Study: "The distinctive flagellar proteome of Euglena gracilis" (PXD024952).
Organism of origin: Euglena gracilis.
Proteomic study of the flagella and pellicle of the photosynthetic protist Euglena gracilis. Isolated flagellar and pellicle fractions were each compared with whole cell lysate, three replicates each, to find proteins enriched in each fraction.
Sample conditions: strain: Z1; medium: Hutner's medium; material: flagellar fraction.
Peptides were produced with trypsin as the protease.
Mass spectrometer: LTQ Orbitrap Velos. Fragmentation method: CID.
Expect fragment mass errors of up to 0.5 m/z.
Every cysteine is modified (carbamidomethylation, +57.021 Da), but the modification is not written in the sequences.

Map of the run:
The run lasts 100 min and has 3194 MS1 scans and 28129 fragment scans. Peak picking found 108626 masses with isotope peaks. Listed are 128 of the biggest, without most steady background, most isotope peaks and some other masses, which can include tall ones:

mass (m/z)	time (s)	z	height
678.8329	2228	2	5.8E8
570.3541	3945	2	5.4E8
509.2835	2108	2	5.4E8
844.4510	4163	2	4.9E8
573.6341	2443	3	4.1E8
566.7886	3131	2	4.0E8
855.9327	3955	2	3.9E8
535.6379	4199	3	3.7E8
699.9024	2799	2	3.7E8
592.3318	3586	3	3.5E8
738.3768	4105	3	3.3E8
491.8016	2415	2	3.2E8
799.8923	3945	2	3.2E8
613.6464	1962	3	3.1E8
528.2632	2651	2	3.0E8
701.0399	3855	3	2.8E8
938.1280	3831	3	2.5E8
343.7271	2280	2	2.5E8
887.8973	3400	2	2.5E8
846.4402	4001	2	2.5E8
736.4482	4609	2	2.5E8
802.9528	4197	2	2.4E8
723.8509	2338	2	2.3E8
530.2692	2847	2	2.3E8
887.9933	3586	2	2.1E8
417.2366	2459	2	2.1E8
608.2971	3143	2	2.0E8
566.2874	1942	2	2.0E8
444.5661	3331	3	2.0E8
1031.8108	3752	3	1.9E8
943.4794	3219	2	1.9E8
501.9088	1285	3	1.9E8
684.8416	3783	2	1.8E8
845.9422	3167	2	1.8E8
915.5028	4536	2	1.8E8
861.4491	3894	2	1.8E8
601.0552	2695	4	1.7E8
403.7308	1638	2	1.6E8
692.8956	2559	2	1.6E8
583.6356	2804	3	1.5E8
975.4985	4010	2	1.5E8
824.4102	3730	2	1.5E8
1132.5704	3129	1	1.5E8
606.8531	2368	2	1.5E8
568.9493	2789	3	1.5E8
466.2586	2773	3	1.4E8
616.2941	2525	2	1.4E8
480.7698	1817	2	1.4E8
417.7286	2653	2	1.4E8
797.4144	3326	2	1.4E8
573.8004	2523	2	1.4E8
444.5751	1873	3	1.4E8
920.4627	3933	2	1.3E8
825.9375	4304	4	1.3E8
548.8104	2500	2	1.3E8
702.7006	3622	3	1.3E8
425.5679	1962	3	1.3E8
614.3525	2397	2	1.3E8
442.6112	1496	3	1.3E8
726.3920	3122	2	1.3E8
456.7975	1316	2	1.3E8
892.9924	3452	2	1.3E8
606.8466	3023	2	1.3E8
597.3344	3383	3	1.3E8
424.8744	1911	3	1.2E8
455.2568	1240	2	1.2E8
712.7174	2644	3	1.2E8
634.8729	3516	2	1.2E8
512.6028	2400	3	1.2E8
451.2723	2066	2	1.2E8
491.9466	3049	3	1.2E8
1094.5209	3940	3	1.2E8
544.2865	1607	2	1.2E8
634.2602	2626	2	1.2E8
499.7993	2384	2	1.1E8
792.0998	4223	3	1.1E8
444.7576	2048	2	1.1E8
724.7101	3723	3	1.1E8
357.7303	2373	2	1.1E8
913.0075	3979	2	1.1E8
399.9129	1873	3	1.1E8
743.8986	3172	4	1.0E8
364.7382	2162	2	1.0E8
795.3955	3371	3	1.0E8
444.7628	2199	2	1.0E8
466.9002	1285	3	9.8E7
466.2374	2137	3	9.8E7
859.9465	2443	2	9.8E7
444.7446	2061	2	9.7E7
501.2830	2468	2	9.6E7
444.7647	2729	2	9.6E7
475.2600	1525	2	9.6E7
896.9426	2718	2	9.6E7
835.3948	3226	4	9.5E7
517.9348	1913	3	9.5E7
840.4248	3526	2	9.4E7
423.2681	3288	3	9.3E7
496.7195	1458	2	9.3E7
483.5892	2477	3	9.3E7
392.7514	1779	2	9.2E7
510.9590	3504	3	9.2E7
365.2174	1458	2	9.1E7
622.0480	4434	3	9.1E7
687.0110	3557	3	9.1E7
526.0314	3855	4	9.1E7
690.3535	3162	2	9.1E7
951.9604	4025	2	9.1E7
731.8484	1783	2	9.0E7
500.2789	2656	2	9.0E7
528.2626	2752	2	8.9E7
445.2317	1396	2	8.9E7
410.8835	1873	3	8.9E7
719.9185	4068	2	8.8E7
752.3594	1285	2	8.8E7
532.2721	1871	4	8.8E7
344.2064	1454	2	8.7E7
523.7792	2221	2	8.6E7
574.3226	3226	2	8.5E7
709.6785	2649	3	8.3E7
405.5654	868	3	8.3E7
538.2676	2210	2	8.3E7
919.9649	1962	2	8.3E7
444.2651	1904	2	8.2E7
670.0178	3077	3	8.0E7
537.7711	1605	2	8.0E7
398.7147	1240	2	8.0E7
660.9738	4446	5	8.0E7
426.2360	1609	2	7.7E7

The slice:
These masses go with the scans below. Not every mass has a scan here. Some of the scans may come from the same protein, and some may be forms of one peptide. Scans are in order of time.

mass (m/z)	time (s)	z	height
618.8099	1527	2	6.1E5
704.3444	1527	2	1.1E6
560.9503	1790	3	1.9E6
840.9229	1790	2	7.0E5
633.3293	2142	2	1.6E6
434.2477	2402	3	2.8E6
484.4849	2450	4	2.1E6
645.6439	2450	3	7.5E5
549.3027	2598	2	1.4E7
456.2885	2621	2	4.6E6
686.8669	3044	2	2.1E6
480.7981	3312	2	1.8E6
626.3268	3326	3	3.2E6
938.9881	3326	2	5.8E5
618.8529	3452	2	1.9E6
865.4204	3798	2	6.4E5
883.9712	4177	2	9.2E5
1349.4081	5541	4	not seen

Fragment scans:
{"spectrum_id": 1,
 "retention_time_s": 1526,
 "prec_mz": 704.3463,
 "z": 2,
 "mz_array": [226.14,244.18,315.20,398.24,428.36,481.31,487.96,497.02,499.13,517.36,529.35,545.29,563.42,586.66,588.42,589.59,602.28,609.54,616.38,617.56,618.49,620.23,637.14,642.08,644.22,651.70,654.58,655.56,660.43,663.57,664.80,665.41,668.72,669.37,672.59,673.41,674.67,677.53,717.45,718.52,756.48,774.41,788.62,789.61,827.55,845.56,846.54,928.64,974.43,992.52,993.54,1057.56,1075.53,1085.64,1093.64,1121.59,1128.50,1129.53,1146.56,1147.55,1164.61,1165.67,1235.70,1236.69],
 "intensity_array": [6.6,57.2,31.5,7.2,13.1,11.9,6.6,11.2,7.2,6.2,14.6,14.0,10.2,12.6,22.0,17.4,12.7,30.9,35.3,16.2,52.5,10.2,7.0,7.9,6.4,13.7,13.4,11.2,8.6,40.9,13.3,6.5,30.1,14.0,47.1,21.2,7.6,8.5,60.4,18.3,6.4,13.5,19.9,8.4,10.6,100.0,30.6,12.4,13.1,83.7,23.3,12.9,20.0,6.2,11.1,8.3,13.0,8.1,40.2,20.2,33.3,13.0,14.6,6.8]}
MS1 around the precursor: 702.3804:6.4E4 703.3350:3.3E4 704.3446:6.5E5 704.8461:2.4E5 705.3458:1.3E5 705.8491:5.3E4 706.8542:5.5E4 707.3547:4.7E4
Likeliest peptide: ATGGEM(ox)GATSTLAPK
P(correct): 99%
Close rivals: nothing close
Interpreted peaks: y2-H2O at 226.14, y2 at 244.18, y3 at 315.20, b5-H2O at 398.24, y4 at 428.36, y10-H2O++ at 487.96, y10++ at 497.02, y5 at 529.35, b6-H2O at 545.29, b7-H2O at 602.28, y6 at 616.38, y6 M+1 at 617.56, y13++ at 618.49, b7 at 620.23, y14++ at 668.72, y7 at 717.45, y7 M+1 at 718.52, b9-H2O at 774.41, y8 at 788.62, y8 M+1 at 789.61, y9 at 845.56, y9 M+1 at 846.54, y10 at 992.52, y10 M+1 at 993.54, b12-H2O at 1075.53, b12 at 1093.64, y11 at 1121.59, b13-H2O at 1146.56, b13-H2O M+1 at 1147.55, b13 at 1164.61, b13 M+1 at 1165.67, y13 at 1235.70, y13 M+1 at 1236.69

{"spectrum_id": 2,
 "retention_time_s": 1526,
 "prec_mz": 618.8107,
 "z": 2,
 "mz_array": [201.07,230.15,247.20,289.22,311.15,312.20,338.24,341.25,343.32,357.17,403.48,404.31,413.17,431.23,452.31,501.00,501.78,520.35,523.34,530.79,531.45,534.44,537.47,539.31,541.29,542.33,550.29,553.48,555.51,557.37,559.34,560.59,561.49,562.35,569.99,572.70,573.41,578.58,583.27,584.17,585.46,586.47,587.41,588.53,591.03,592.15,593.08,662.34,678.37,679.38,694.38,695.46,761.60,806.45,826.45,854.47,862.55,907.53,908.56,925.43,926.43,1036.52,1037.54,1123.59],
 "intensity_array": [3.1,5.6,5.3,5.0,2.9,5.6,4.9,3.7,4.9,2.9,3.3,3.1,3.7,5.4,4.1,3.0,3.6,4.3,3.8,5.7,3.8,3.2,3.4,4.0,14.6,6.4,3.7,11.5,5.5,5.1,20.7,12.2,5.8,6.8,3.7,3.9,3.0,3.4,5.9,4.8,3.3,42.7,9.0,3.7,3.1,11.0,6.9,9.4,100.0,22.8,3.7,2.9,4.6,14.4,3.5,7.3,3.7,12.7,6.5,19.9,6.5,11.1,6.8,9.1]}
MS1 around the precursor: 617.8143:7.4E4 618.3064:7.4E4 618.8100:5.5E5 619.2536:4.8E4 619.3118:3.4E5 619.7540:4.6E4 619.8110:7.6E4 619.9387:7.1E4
Likeliest peptide: ISETQPEYAAK
P(correct): 99%
Close rivals: nothing close
Interpreted peaks: y3 at 289.22, b3-H2O at 312.20, b4-H2O at 413.17, b4 at 431.23, y4 at 452.31, b5-H2O at 541.29, y10-H2O++ at 553.48, b5 at 559.34, y10++ at 562.35, y6 at 678.37, y6 M+1 at 679.38, y7 at 806.45, y8 at 907.53, y8 M+1 at 908.56, y9 at 1036.52, y9 M+1 at 1037.54, y10 at 1123.59

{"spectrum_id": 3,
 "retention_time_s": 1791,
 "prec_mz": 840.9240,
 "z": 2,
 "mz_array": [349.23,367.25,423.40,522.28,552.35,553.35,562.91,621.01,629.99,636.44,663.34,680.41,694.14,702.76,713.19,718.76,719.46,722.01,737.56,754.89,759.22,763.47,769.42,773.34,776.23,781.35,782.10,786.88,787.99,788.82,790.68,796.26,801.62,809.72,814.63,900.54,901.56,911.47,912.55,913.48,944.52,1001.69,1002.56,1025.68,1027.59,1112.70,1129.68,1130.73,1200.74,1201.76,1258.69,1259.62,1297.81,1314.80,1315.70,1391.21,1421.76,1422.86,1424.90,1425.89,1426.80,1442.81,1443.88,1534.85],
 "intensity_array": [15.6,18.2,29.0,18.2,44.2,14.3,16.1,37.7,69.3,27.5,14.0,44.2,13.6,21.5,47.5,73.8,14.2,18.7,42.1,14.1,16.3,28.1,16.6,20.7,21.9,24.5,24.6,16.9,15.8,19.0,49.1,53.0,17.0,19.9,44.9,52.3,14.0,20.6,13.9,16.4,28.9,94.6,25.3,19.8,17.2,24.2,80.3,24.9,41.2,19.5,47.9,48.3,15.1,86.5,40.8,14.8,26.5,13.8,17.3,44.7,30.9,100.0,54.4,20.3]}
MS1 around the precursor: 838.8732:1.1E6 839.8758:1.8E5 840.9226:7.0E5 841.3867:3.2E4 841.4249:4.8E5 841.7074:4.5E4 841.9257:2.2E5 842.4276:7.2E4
Likeliest peptide: THQNAQTYTNVYIK
P(correct): 99%
Close rivals: nothing close
Interpreted peaks: b3-H2O at 349.23, b3 at 367.25, y3 at 423.40, y4 at 522.28, b5 at 552.35, b5 M+1 at 553.35, b11++ at 629.99, y5 at 636.44, b6-NH3 at 663.34, b6 at 680.41, y6-H2O at 719.46, y12++ at 722.01, y6 at 737.56, b7-H2O at 763.47, y13++ at 790.68, y7 at 900.54, y7 M+1 at 901.56, b8 at 944.52, y8 at 1001.69, y8 M+1 at 1002.56, b9-H2O at 1027.59, y9-NH3 at 1112.70, y9 at 1129.68, y9 M+1 at 1130.73, y10 at 1200.74, y10 M+1 at 1201.76, b11 at 1258.69, y11 at 1314.80, y11 M+1 at 1315.70, b12 at 1421.76, b12 M+1 at 1422.86, y12 at 1442.81, y12 M+1 at 1443.88, b13 at 1534.85

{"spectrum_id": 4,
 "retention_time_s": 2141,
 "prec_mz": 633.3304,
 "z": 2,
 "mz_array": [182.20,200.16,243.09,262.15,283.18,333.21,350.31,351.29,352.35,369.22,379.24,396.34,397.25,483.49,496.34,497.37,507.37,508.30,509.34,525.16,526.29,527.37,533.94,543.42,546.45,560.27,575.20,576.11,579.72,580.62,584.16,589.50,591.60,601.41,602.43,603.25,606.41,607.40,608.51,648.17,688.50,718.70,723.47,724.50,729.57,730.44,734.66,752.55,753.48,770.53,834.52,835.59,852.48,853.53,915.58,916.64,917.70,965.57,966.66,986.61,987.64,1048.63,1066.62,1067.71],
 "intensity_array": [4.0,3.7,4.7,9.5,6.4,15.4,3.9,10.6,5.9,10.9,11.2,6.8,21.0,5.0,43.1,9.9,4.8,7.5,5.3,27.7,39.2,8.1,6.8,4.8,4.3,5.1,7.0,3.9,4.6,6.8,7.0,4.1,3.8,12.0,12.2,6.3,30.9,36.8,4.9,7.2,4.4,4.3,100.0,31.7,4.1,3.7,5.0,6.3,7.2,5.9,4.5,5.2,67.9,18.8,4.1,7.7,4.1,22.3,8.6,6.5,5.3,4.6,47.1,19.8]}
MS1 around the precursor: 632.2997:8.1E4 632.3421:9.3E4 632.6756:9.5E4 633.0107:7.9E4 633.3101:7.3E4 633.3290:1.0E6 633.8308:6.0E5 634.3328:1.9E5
Likeliest peptide: QATLEVQYASR
P(correct): 99%
Close rivals: nothing close
Interpreted peaks: b2-H2O at 182.20, b2 at 200.16, y2 at 262.15, b3-H2O at 283.18, y3 at 333.21, b4-H2O at 396.34, b4-NH3 at 397.25, y8++ at 483.49, y4 at 496.34, y4 M+1 at 497.37, b5-NH3 at 526.29, b5-NH3 M+1 at 527.37, y9++ at 533.94, b5 at 543.42, y6 at 723.47, y6 M+1 at 724.50, b7-H2O at 752.55, b7-NH3 at 753.48, b7 at 770.53, y7-H2O at 834.52, y7 at 852.48, y7 M+1 at 853.53, b8-H2O at 915.58, y8 at 965.57, y8 M+1 at 966.66, b9-H2O at 986.61, y9-H2O at 1048.63, y9 at 1066.62, y9 M+1 at 1067.71

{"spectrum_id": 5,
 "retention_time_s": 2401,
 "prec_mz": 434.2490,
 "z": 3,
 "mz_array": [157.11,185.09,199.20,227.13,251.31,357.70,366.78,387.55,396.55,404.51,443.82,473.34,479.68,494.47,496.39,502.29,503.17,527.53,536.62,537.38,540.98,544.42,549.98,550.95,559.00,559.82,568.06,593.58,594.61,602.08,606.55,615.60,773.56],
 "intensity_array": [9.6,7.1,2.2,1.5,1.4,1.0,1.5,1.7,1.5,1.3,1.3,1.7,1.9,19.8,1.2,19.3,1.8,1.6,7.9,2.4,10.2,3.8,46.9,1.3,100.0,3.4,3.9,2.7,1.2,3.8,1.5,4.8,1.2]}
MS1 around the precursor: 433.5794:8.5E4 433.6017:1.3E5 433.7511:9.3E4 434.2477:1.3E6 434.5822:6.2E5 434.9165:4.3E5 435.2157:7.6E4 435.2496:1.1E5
Likeliest peptide: ALETLNYHVIK
P(correct): 99%
Close rivals: nothing close
Interpreted peaks: a2 at 157.11, b2 at 185.09, y8++ at 494.47, y9-H2O++ at 549.98, y9++ at 559.00, y10++ at 615.60

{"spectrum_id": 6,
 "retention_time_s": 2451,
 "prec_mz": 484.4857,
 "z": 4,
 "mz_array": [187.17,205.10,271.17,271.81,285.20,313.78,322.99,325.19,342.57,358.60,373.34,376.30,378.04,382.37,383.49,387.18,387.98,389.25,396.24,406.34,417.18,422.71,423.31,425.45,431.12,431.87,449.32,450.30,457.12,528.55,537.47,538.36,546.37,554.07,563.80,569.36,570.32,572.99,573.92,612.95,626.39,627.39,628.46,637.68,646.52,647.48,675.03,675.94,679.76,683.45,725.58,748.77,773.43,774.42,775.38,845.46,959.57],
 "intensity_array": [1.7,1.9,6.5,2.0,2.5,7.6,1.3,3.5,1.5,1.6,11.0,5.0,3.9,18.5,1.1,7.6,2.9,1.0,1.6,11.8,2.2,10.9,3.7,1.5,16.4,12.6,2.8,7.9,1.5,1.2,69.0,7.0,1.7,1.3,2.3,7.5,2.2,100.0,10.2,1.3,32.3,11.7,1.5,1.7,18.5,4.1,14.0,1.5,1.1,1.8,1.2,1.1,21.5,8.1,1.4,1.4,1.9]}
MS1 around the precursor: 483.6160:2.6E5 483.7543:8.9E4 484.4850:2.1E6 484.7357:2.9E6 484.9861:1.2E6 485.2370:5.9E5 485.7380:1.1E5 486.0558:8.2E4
Likeliest peptide: EGRPFGFADFGAHEQAAK
P(correct): 99%
Close rivals: nothing close
Interpreted peaks: y3-H2O at 271.17, b3-H2O at 325.19, y11+++ at 382.37, y8++ at 406.34, y4 at 417.18, b8-H2O++ at 422.71, y13+++ at 450.30, y10++ at 537.47, y11-H2O++ at 563.80, b5-H2O at 569.36, y11++ at 572.99, b6-H2O or b12++ at 626.39, y12++ at 646.52, y13++ at 675.03, b7-H2O at 773.43, b7-H2O M+1 at 774.42

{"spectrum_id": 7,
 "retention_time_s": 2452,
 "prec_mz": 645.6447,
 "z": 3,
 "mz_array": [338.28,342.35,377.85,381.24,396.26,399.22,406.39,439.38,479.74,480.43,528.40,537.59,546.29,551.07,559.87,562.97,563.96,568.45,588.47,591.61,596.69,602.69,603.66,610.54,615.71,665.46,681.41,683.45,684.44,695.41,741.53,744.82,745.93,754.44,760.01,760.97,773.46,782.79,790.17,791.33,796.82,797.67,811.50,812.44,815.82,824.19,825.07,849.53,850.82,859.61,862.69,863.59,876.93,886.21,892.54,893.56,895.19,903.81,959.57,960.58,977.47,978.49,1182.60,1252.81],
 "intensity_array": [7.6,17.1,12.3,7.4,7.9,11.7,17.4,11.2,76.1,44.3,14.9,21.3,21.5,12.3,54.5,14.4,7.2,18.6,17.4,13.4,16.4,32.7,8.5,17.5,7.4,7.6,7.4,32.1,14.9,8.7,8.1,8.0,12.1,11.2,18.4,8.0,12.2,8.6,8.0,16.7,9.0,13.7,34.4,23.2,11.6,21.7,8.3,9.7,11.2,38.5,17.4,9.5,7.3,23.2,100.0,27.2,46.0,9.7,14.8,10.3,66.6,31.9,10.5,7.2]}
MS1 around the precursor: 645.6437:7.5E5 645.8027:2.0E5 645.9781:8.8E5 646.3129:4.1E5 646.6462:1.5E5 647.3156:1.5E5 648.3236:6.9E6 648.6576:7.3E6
Likeliest peptide: EGRPFGFADFGAHEQAAK
P(correct): 99%
Close rivals: nothing close
Interpreted peaks: y6++ at 342.35, y7++ at 377.85, b7++ at 396.26, y8++ at 406.39, y9++ at 479.74, y10-H2O++ or y5-H2O at 528.40, y10++ at 537.59, y5 at 546.29, b10++ at 562.97, b11++ at 591.61, y17+++ at 602.69, y6-H2O at 665.46, y6 at 683.45, y6 M+1 at 684.44, b13++ at 695.41, y7 at 754.44, b14++ at 760.01, b7-H2O at 773.46, b7 at 791.33, y15++ at 796.82, y8 at 811.50, y8 M+1 at 812.44, b15++ at 824.19, b16++ at 859.61, b17++ at 895.19, y17++ at 903.81, b9 at 977.47, b9 M+1 at 978.49, b12 at 1252.81

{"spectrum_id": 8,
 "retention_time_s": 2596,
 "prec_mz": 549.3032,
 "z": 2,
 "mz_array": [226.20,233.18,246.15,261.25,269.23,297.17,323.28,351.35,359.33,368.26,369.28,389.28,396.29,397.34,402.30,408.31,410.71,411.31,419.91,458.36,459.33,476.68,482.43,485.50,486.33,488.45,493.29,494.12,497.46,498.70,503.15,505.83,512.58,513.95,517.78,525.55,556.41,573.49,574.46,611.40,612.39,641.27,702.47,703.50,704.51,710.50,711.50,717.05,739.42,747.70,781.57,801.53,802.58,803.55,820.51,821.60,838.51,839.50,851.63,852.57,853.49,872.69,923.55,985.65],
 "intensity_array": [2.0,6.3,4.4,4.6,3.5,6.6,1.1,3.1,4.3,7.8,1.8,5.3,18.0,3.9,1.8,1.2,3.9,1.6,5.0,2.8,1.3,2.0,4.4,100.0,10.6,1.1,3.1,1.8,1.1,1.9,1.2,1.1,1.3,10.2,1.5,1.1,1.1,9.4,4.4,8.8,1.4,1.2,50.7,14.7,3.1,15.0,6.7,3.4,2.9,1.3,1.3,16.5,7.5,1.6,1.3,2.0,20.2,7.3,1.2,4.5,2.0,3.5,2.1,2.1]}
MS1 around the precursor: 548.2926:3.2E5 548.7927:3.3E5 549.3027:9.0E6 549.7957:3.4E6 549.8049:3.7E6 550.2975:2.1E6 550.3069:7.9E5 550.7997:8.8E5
Likeliest peptide: no confident match

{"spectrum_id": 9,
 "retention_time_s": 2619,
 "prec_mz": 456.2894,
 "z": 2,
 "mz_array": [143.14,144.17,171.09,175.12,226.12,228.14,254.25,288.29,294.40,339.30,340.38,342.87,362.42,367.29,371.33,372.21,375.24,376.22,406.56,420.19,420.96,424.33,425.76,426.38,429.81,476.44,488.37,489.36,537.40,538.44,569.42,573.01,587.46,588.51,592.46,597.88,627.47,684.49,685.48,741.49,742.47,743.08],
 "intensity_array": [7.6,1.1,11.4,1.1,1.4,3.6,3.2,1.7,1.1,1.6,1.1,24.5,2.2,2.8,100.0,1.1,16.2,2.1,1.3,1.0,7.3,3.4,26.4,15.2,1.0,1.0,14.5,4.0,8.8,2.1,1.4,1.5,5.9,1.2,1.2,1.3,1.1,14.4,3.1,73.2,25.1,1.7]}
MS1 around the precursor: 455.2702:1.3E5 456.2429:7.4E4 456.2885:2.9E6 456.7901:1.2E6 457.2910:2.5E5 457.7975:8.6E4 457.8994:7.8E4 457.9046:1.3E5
Likeliest peptide: AVGPVLSIR
P(correct): 99%
Close rivals: nothing close
Interpreted peaks: a2 at 143.14, b2 at 171.09, b3 at 228.14, y2 at 288.29, y6++ at 342.87, y7-H2O++ at 362.42, y7++ at 371.33, y3 at 375.24, y3 M+1 at 376.22, y8++ at 420.96, b5 at 424.33, y4 at 488.37, y4 M+1 at 489.36, b6 at 537.40, b6 M+1 at 538.44, y5 at 587.46, y5 M+1 at 588.51, y6 at 684.49, y6 M+1 at 685.48, y7 at 741.49, y7 M+1 at 742.47

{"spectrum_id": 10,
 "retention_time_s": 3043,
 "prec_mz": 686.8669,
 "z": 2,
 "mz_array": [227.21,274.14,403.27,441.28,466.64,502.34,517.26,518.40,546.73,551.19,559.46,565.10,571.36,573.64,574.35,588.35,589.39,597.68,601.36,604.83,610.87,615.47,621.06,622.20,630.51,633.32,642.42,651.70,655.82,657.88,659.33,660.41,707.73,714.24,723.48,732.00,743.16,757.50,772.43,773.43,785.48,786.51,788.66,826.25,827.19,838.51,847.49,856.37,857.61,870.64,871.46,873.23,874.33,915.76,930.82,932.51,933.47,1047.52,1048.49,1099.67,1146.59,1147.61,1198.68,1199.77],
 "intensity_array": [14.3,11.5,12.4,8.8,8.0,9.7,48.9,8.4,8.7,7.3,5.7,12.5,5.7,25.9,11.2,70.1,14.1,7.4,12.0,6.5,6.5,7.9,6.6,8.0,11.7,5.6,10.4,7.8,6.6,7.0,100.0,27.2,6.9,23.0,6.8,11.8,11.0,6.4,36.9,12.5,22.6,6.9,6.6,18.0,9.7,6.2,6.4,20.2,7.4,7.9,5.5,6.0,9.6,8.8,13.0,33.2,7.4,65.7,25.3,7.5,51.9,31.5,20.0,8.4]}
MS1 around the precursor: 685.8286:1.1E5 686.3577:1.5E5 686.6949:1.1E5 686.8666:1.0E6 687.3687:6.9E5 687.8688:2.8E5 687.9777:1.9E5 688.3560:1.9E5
Likeliest peptide: ILVDCLAANEVR
P(correct): 99%
Close rivals: nothing close
Interpreted peaks: b2 at 227.21, y2 at 274.14, y3 at 403.27, b4 at 441.28, y4 at 517.26, y4 M+1 at 518.40, y5-NH3 at 571.36, y5 at 588.35, y5 M+1 at 589.39, b5 at 601.36, y11++ at 630.51, y6-NH3 at 642.42, y6 at 659.33, y6 M+1 at 660.41, a7 at 757.50, y7 at 772.43, y7 M+1 at 773.43, b7 at 785.48, b7 M+1 at 786.51, b8-H2O at 838.51, b8 at 856.37, y8 at 932.51, y8 M+1 at 933.47, y9 at 1047.52, y9 M+1 at 1048.49, b10 at 1099.67, y10 at 1146.59, y10 M+1 at 1147.61, b11 at 1198.68, b11 M+1 at 1199.77

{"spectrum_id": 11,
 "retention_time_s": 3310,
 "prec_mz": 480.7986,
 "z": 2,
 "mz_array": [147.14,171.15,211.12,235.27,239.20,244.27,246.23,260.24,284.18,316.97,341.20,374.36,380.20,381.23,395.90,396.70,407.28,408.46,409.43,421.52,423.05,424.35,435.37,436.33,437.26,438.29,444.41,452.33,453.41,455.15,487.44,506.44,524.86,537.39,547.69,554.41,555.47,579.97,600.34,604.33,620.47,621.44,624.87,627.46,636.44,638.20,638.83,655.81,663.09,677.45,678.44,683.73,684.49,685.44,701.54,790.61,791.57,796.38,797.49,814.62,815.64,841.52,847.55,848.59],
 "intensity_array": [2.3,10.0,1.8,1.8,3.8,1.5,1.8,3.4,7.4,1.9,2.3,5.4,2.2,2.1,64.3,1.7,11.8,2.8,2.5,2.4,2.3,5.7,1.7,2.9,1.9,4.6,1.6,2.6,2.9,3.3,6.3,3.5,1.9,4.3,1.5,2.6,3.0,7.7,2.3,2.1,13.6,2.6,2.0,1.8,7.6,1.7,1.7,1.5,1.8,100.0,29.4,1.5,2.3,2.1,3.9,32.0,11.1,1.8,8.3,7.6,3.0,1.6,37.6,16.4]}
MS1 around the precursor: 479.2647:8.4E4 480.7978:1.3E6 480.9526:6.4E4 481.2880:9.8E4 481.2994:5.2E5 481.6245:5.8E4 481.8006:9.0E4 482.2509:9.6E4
Likeliest peptide: LGIGNVFIK
P(correct): 99%
Close rivals: nothing close
Interpreted peaks: y1 at 147.14, b2 at 171.15, y2 at 260.24, b3 at 284.18, b4 at 341.20, y7++ at 395.90, y3 at 407.28, y3 M+1 at 408.46, y8++ at 424.35, b5-NH3 at 438.29, y4 at 506.44, b6-NH3 at 537.39, b6 at 554.41, y5 at 620.47, y5 M+1 at 621.44, y6 at 677.45, y6 M+1 at 678.44, b7-NH3 at 684.49, b7 at 701.54, y7 at 790.61, y7 M+1 at 791.57, b8-NH3 at 797.49, b8 at 814.62, b8 M+1 at 815.64, y8 at 847.55, y8 M+1 at 848.59

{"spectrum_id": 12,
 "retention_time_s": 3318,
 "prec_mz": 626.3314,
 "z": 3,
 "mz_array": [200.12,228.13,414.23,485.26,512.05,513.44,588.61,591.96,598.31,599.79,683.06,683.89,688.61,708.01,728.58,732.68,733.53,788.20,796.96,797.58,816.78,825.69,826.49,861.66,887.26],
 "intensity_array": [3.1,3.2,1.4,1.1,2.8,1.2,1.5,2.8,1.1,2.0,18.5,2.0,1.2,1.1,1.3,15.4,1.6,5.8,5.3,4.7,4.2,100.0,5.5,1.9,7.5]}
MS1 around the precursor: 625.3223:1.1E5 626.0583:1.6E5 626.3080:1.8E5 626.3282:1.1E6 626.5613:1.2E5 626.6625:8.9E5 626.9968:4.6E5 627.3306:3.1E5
Likeliest peptide: NLGEVINDESLKEAFAK
P(correct): 90%
Close rivals: nothing close
Interpreted peaks: b2 at 228.13, b4 at 414.23, y9++ at 512.05, y12++ at 683.06, y13++ at 732.68, y14++ at 796.96, y15++ at 825.69

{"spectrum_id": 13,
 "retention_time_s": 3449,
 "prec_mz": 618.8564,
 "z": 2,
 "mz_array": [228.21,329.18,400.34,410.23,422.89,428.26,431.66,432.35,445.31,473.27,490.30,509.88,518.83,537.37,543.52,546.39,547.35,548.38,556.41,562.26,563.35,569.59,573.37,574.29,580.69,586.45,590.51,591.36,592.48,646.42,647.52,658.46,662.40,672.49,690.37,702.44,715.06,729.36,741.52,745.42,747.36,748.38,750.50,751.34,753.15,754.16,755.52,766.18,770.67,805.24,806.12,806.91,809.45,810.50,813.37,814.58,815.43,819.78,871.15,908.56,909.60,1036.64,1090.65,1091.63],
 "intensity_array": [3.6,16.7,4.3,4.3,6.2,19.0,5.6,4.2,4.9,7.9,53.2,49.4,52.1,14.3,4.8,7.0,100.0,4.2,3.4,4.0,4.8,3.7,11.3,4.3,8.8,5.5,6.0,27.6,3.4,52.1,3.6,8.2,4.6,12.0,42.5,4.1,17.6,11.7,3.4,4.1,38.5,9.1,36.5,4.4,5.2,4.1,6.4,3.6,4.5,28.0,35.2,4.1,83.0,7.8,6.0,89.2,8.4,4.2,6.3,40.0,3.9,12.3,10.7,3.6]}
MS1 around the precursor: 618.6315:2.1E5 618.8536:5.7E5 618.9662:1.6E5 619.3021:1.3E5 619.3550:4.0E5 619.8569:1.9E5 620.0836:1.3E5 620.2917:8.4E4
Likeliest peptide: SLQVYVGPFVK
P(correct): 99%
Close rivals: nothing close
Interpreted peaks: y2-H2O at 228.21, b3 at 329.18, a4 at 400.34, b4-H2O at 410.23, b4 at 428.26, y4-NH3 at 473.27, y4 at 490.30, y9++ at 518.83, y5 at 547.35, y5 M+1 at 548.38, a5 at 563.35, b5-H2O at 573.37, b5 at 591.36, b5 M+1 at 592.48, y6 at 646.42, y6 M+1 at 647.52, a6 at 662.40, b6-H2O at 672.49, b6 at 690.37, b7-H2O at 729.36, b7 at 747.36, b7 M+1 at 748.38, y7 at 809.45, y7 M+1 at 810.50, y8 at 908.56, y8 M+1 at 909.60, y9 at 1036.64, b10 at 1090.65, b10 M+1 at 1091.63

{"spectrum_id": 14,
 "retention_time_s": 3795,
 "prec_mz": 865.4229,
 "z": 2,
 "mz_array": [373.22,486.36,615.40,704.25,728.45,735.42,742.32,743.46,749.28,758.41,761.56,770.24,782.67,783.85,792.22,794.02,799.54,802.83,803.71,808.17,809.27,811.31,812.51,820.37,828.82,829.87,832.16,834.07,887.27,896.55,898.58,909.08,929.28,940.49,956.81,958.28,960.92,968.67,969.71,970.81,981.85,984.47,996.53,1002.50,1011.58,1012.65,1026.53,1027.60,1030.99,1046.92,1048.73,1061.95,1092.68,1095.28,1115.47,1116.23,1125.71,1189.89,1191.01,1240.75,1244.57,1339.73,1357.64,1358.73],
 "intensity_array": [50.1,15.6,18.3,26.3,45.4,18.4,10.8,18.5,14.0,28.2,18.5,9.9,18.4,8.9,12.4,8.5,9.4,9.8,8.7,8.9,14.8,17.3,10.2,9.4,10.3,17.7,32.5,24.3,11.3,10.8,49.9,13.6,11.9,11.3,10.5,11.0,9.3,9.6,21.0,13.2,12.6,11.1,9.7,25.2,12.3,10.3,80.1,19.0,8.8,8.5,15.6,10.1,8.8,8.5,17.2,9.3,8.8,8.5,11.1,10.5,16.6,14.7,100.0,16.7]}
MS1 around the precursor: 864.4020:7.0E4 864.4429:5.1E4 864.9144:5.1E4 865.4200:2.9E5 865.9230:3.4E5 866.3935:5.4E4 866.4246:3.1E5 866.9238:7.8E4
Likeliest peptide: DVCDDVGAGIIEIPEK
P(correct): 99%
Close rivals: nothing close
Interpreted peaks: y3 at 373.22, y4 at 486.36, y5 at 615.40, b6 at 704.25, y6 at 728.45, y14++ at 758.41, y15++ at 808.17, b8 at 832.16, y8 at 898.58, y9 at 969.71, y9 M+1 at 970.81, b10-H2O at 984.47, b10 at 1002.50, y10 at 1026.53, y10 M+1 at 1027.60, b11 at 1115.47, y11 at 1125.71, y12 at 1240.75, b12 at 1244.57, b13-H2O at 1339.73, b13 at 1357.64, b13 M+1 at 1358.73

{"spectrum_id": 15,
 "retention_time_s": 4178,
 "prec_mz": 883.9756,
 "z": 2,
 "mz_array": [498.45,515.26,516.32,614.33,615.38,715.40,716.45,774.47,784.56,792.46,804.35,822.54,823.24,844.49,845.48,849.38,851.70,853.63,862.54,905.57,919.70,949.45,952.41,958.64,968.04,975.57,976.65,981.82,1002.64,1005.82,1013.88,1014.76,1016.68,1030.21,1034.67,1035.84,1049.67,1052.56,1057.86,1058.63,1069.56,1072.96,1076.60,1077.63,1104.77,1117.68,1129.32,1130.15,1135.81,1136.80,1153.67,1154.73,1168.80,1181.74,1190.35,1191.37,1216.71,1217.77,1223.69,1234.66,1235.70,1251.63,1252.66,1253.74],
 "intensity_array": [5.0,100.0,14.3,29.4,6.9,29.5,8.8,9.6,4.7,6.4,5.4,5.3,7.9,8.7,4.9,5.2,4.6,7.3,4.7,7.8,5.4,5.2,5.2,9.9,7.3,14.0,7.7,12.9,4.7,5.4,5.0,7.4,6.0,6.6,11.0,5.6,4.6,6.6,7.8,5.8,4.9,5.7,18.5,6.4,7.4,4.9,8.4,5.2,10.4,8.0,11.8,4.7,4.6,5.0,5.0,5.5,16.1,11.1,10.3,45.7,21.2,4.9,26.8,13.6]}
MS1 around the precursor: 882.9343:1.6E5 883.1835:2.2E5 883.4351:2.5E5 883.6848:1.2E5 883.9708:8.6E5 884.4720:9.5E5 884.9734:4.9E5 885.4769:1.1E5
Likeliest peptide: LVETTFTLFTVPEGGR
P(correct): 90%
Close rivals: nothing close
Interpreted peaks: y5 at 515.26, y6 at 614.33, y6 M+1 at 615.38, y7 at 715.40, y7 M+1 at 716.45, b7-H2O at 774.47, b7 at 792.46, y8-H2O at 844.49, y8 at 862.54, b8 at 905.57, y9 at 975.57, y9 M+1 at 976.65, b9-H2O at 1034.67, b9-H2O M+1 at 1035.84, b9 at 1052.56, y10 at 1076.60, y10 M+1 at 1077.63, b10 at 1153.67, b10 M+1 at 1154.73, y11 at 1223.69, b11-H2O at 1234.66, b11-H2O M+1 at 1235.70, b11 at 1252.66, b11 M+1 at 1253.74

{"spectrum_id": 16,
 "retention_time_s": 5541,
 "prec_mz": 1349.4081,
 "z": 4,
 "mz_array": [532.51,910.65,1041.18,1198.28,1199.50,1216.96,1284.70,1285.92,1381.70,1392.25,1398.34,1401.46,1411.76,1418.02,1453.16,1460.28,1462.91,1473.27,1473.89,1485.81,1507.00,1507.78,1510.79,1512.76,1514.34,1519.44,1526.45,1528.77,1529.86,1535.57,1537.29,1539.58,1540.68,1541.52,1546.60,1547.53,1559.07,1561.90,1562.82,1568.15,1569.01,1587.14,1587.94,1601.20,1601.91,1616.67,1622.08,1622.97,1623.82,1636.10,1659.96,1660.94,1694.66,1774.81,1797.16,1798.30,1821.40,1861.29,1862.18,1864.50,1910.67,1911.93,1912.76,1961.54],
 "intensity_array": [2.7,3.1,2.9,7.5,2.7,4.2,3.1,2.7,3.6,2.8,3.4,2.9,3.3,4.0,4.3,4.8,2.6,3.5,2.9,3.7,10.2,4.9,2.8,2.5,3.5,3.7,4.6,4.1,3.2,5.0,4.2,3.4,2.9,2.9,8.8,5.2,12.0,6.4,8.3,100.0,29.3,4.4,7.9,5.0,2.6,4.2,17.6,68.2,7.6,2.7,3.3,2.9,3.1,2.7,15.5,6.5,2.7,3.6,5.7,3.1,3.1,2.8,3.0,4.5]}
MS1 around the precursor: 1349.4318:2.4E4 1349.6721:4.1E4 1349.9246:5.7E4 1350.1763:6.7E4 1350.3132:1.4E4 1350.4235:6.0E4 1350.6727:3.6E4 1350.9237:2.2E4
Likeliest peptide: unidentified

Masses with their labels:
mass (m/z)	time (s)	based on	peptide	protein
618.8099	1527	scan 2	ISETQPEYAAK	PABP1D
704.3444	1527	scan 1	ATGGEM(ox)GATSTLAPK	60S large subunit ribosomal protein uL11 (A0A7L5NVQ4)
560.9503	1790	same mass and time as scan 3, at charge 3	THQNAQTYTNVYIK	PABP1D
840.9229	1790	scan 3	THQNAQTYTNVYIK	PABP1D
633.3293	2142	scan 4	QATLEVQYASR	PABP1D
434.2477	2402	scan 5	ALETLNYHVIK	PABP1D
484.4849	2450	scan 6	EGRPFGFADFGAHEQAAK	PABP1D
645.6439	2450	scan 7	EGRPFGFADFGAHEQAAK	PABP1D
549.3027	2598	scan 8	no label	-
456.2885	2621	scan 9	AVGPVLSIR	PABP1D
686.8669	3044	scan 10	ILVDCLAANEVR	Calcineurin B-like protein (S5R7Q0)
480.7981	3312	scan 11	LGIGNVFIK	PABP1D
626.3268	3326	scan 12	NLGEVINDESLKEAFAK	PABP1D
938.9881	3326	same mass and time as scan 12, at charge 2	NLGEVINDESLKEAFAK	PABP1D
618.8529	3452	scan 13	SLQVYVGPFVK	PABP1D
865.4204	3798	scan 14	DVCDDVGAGIIEIPEK	60S large subunit ribosomal protein uL11 (A0A7L5NVQ4)
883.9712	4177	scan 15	LVETTFTLFTVPEGGR	Calcineurin B-like protein (S5R7Q0)
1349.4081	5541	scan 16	no label	-

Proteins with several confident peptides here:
- Scans 1 and 14: 2 peptides of 60S large subunit ribosomal protein uL11 (A0A7L5NVQ4, Euglena gracilis). These scans cover residues 17-31 and 150-165 of its 165 residues.
- Scans 2, 3, 4, 5, 6, 7, 9, 11, 12 and 13: 9 peptides of Polyadenylate-binding protein (PABP1D, A0AA51UD16, Euglena gracilis). These scans cover residues 29-37, 64-74, 92-100, 162-172, 177-190, 221-238, 297-313, 375-385 and 562-572 of its 615 residues.
- Scans 10 and 15: 2 peptides of Calcineurin B-like protein (S5R7Q0, Euglena gracilis). These scans cover residues 210-221 and 230-245 of its 257 residues.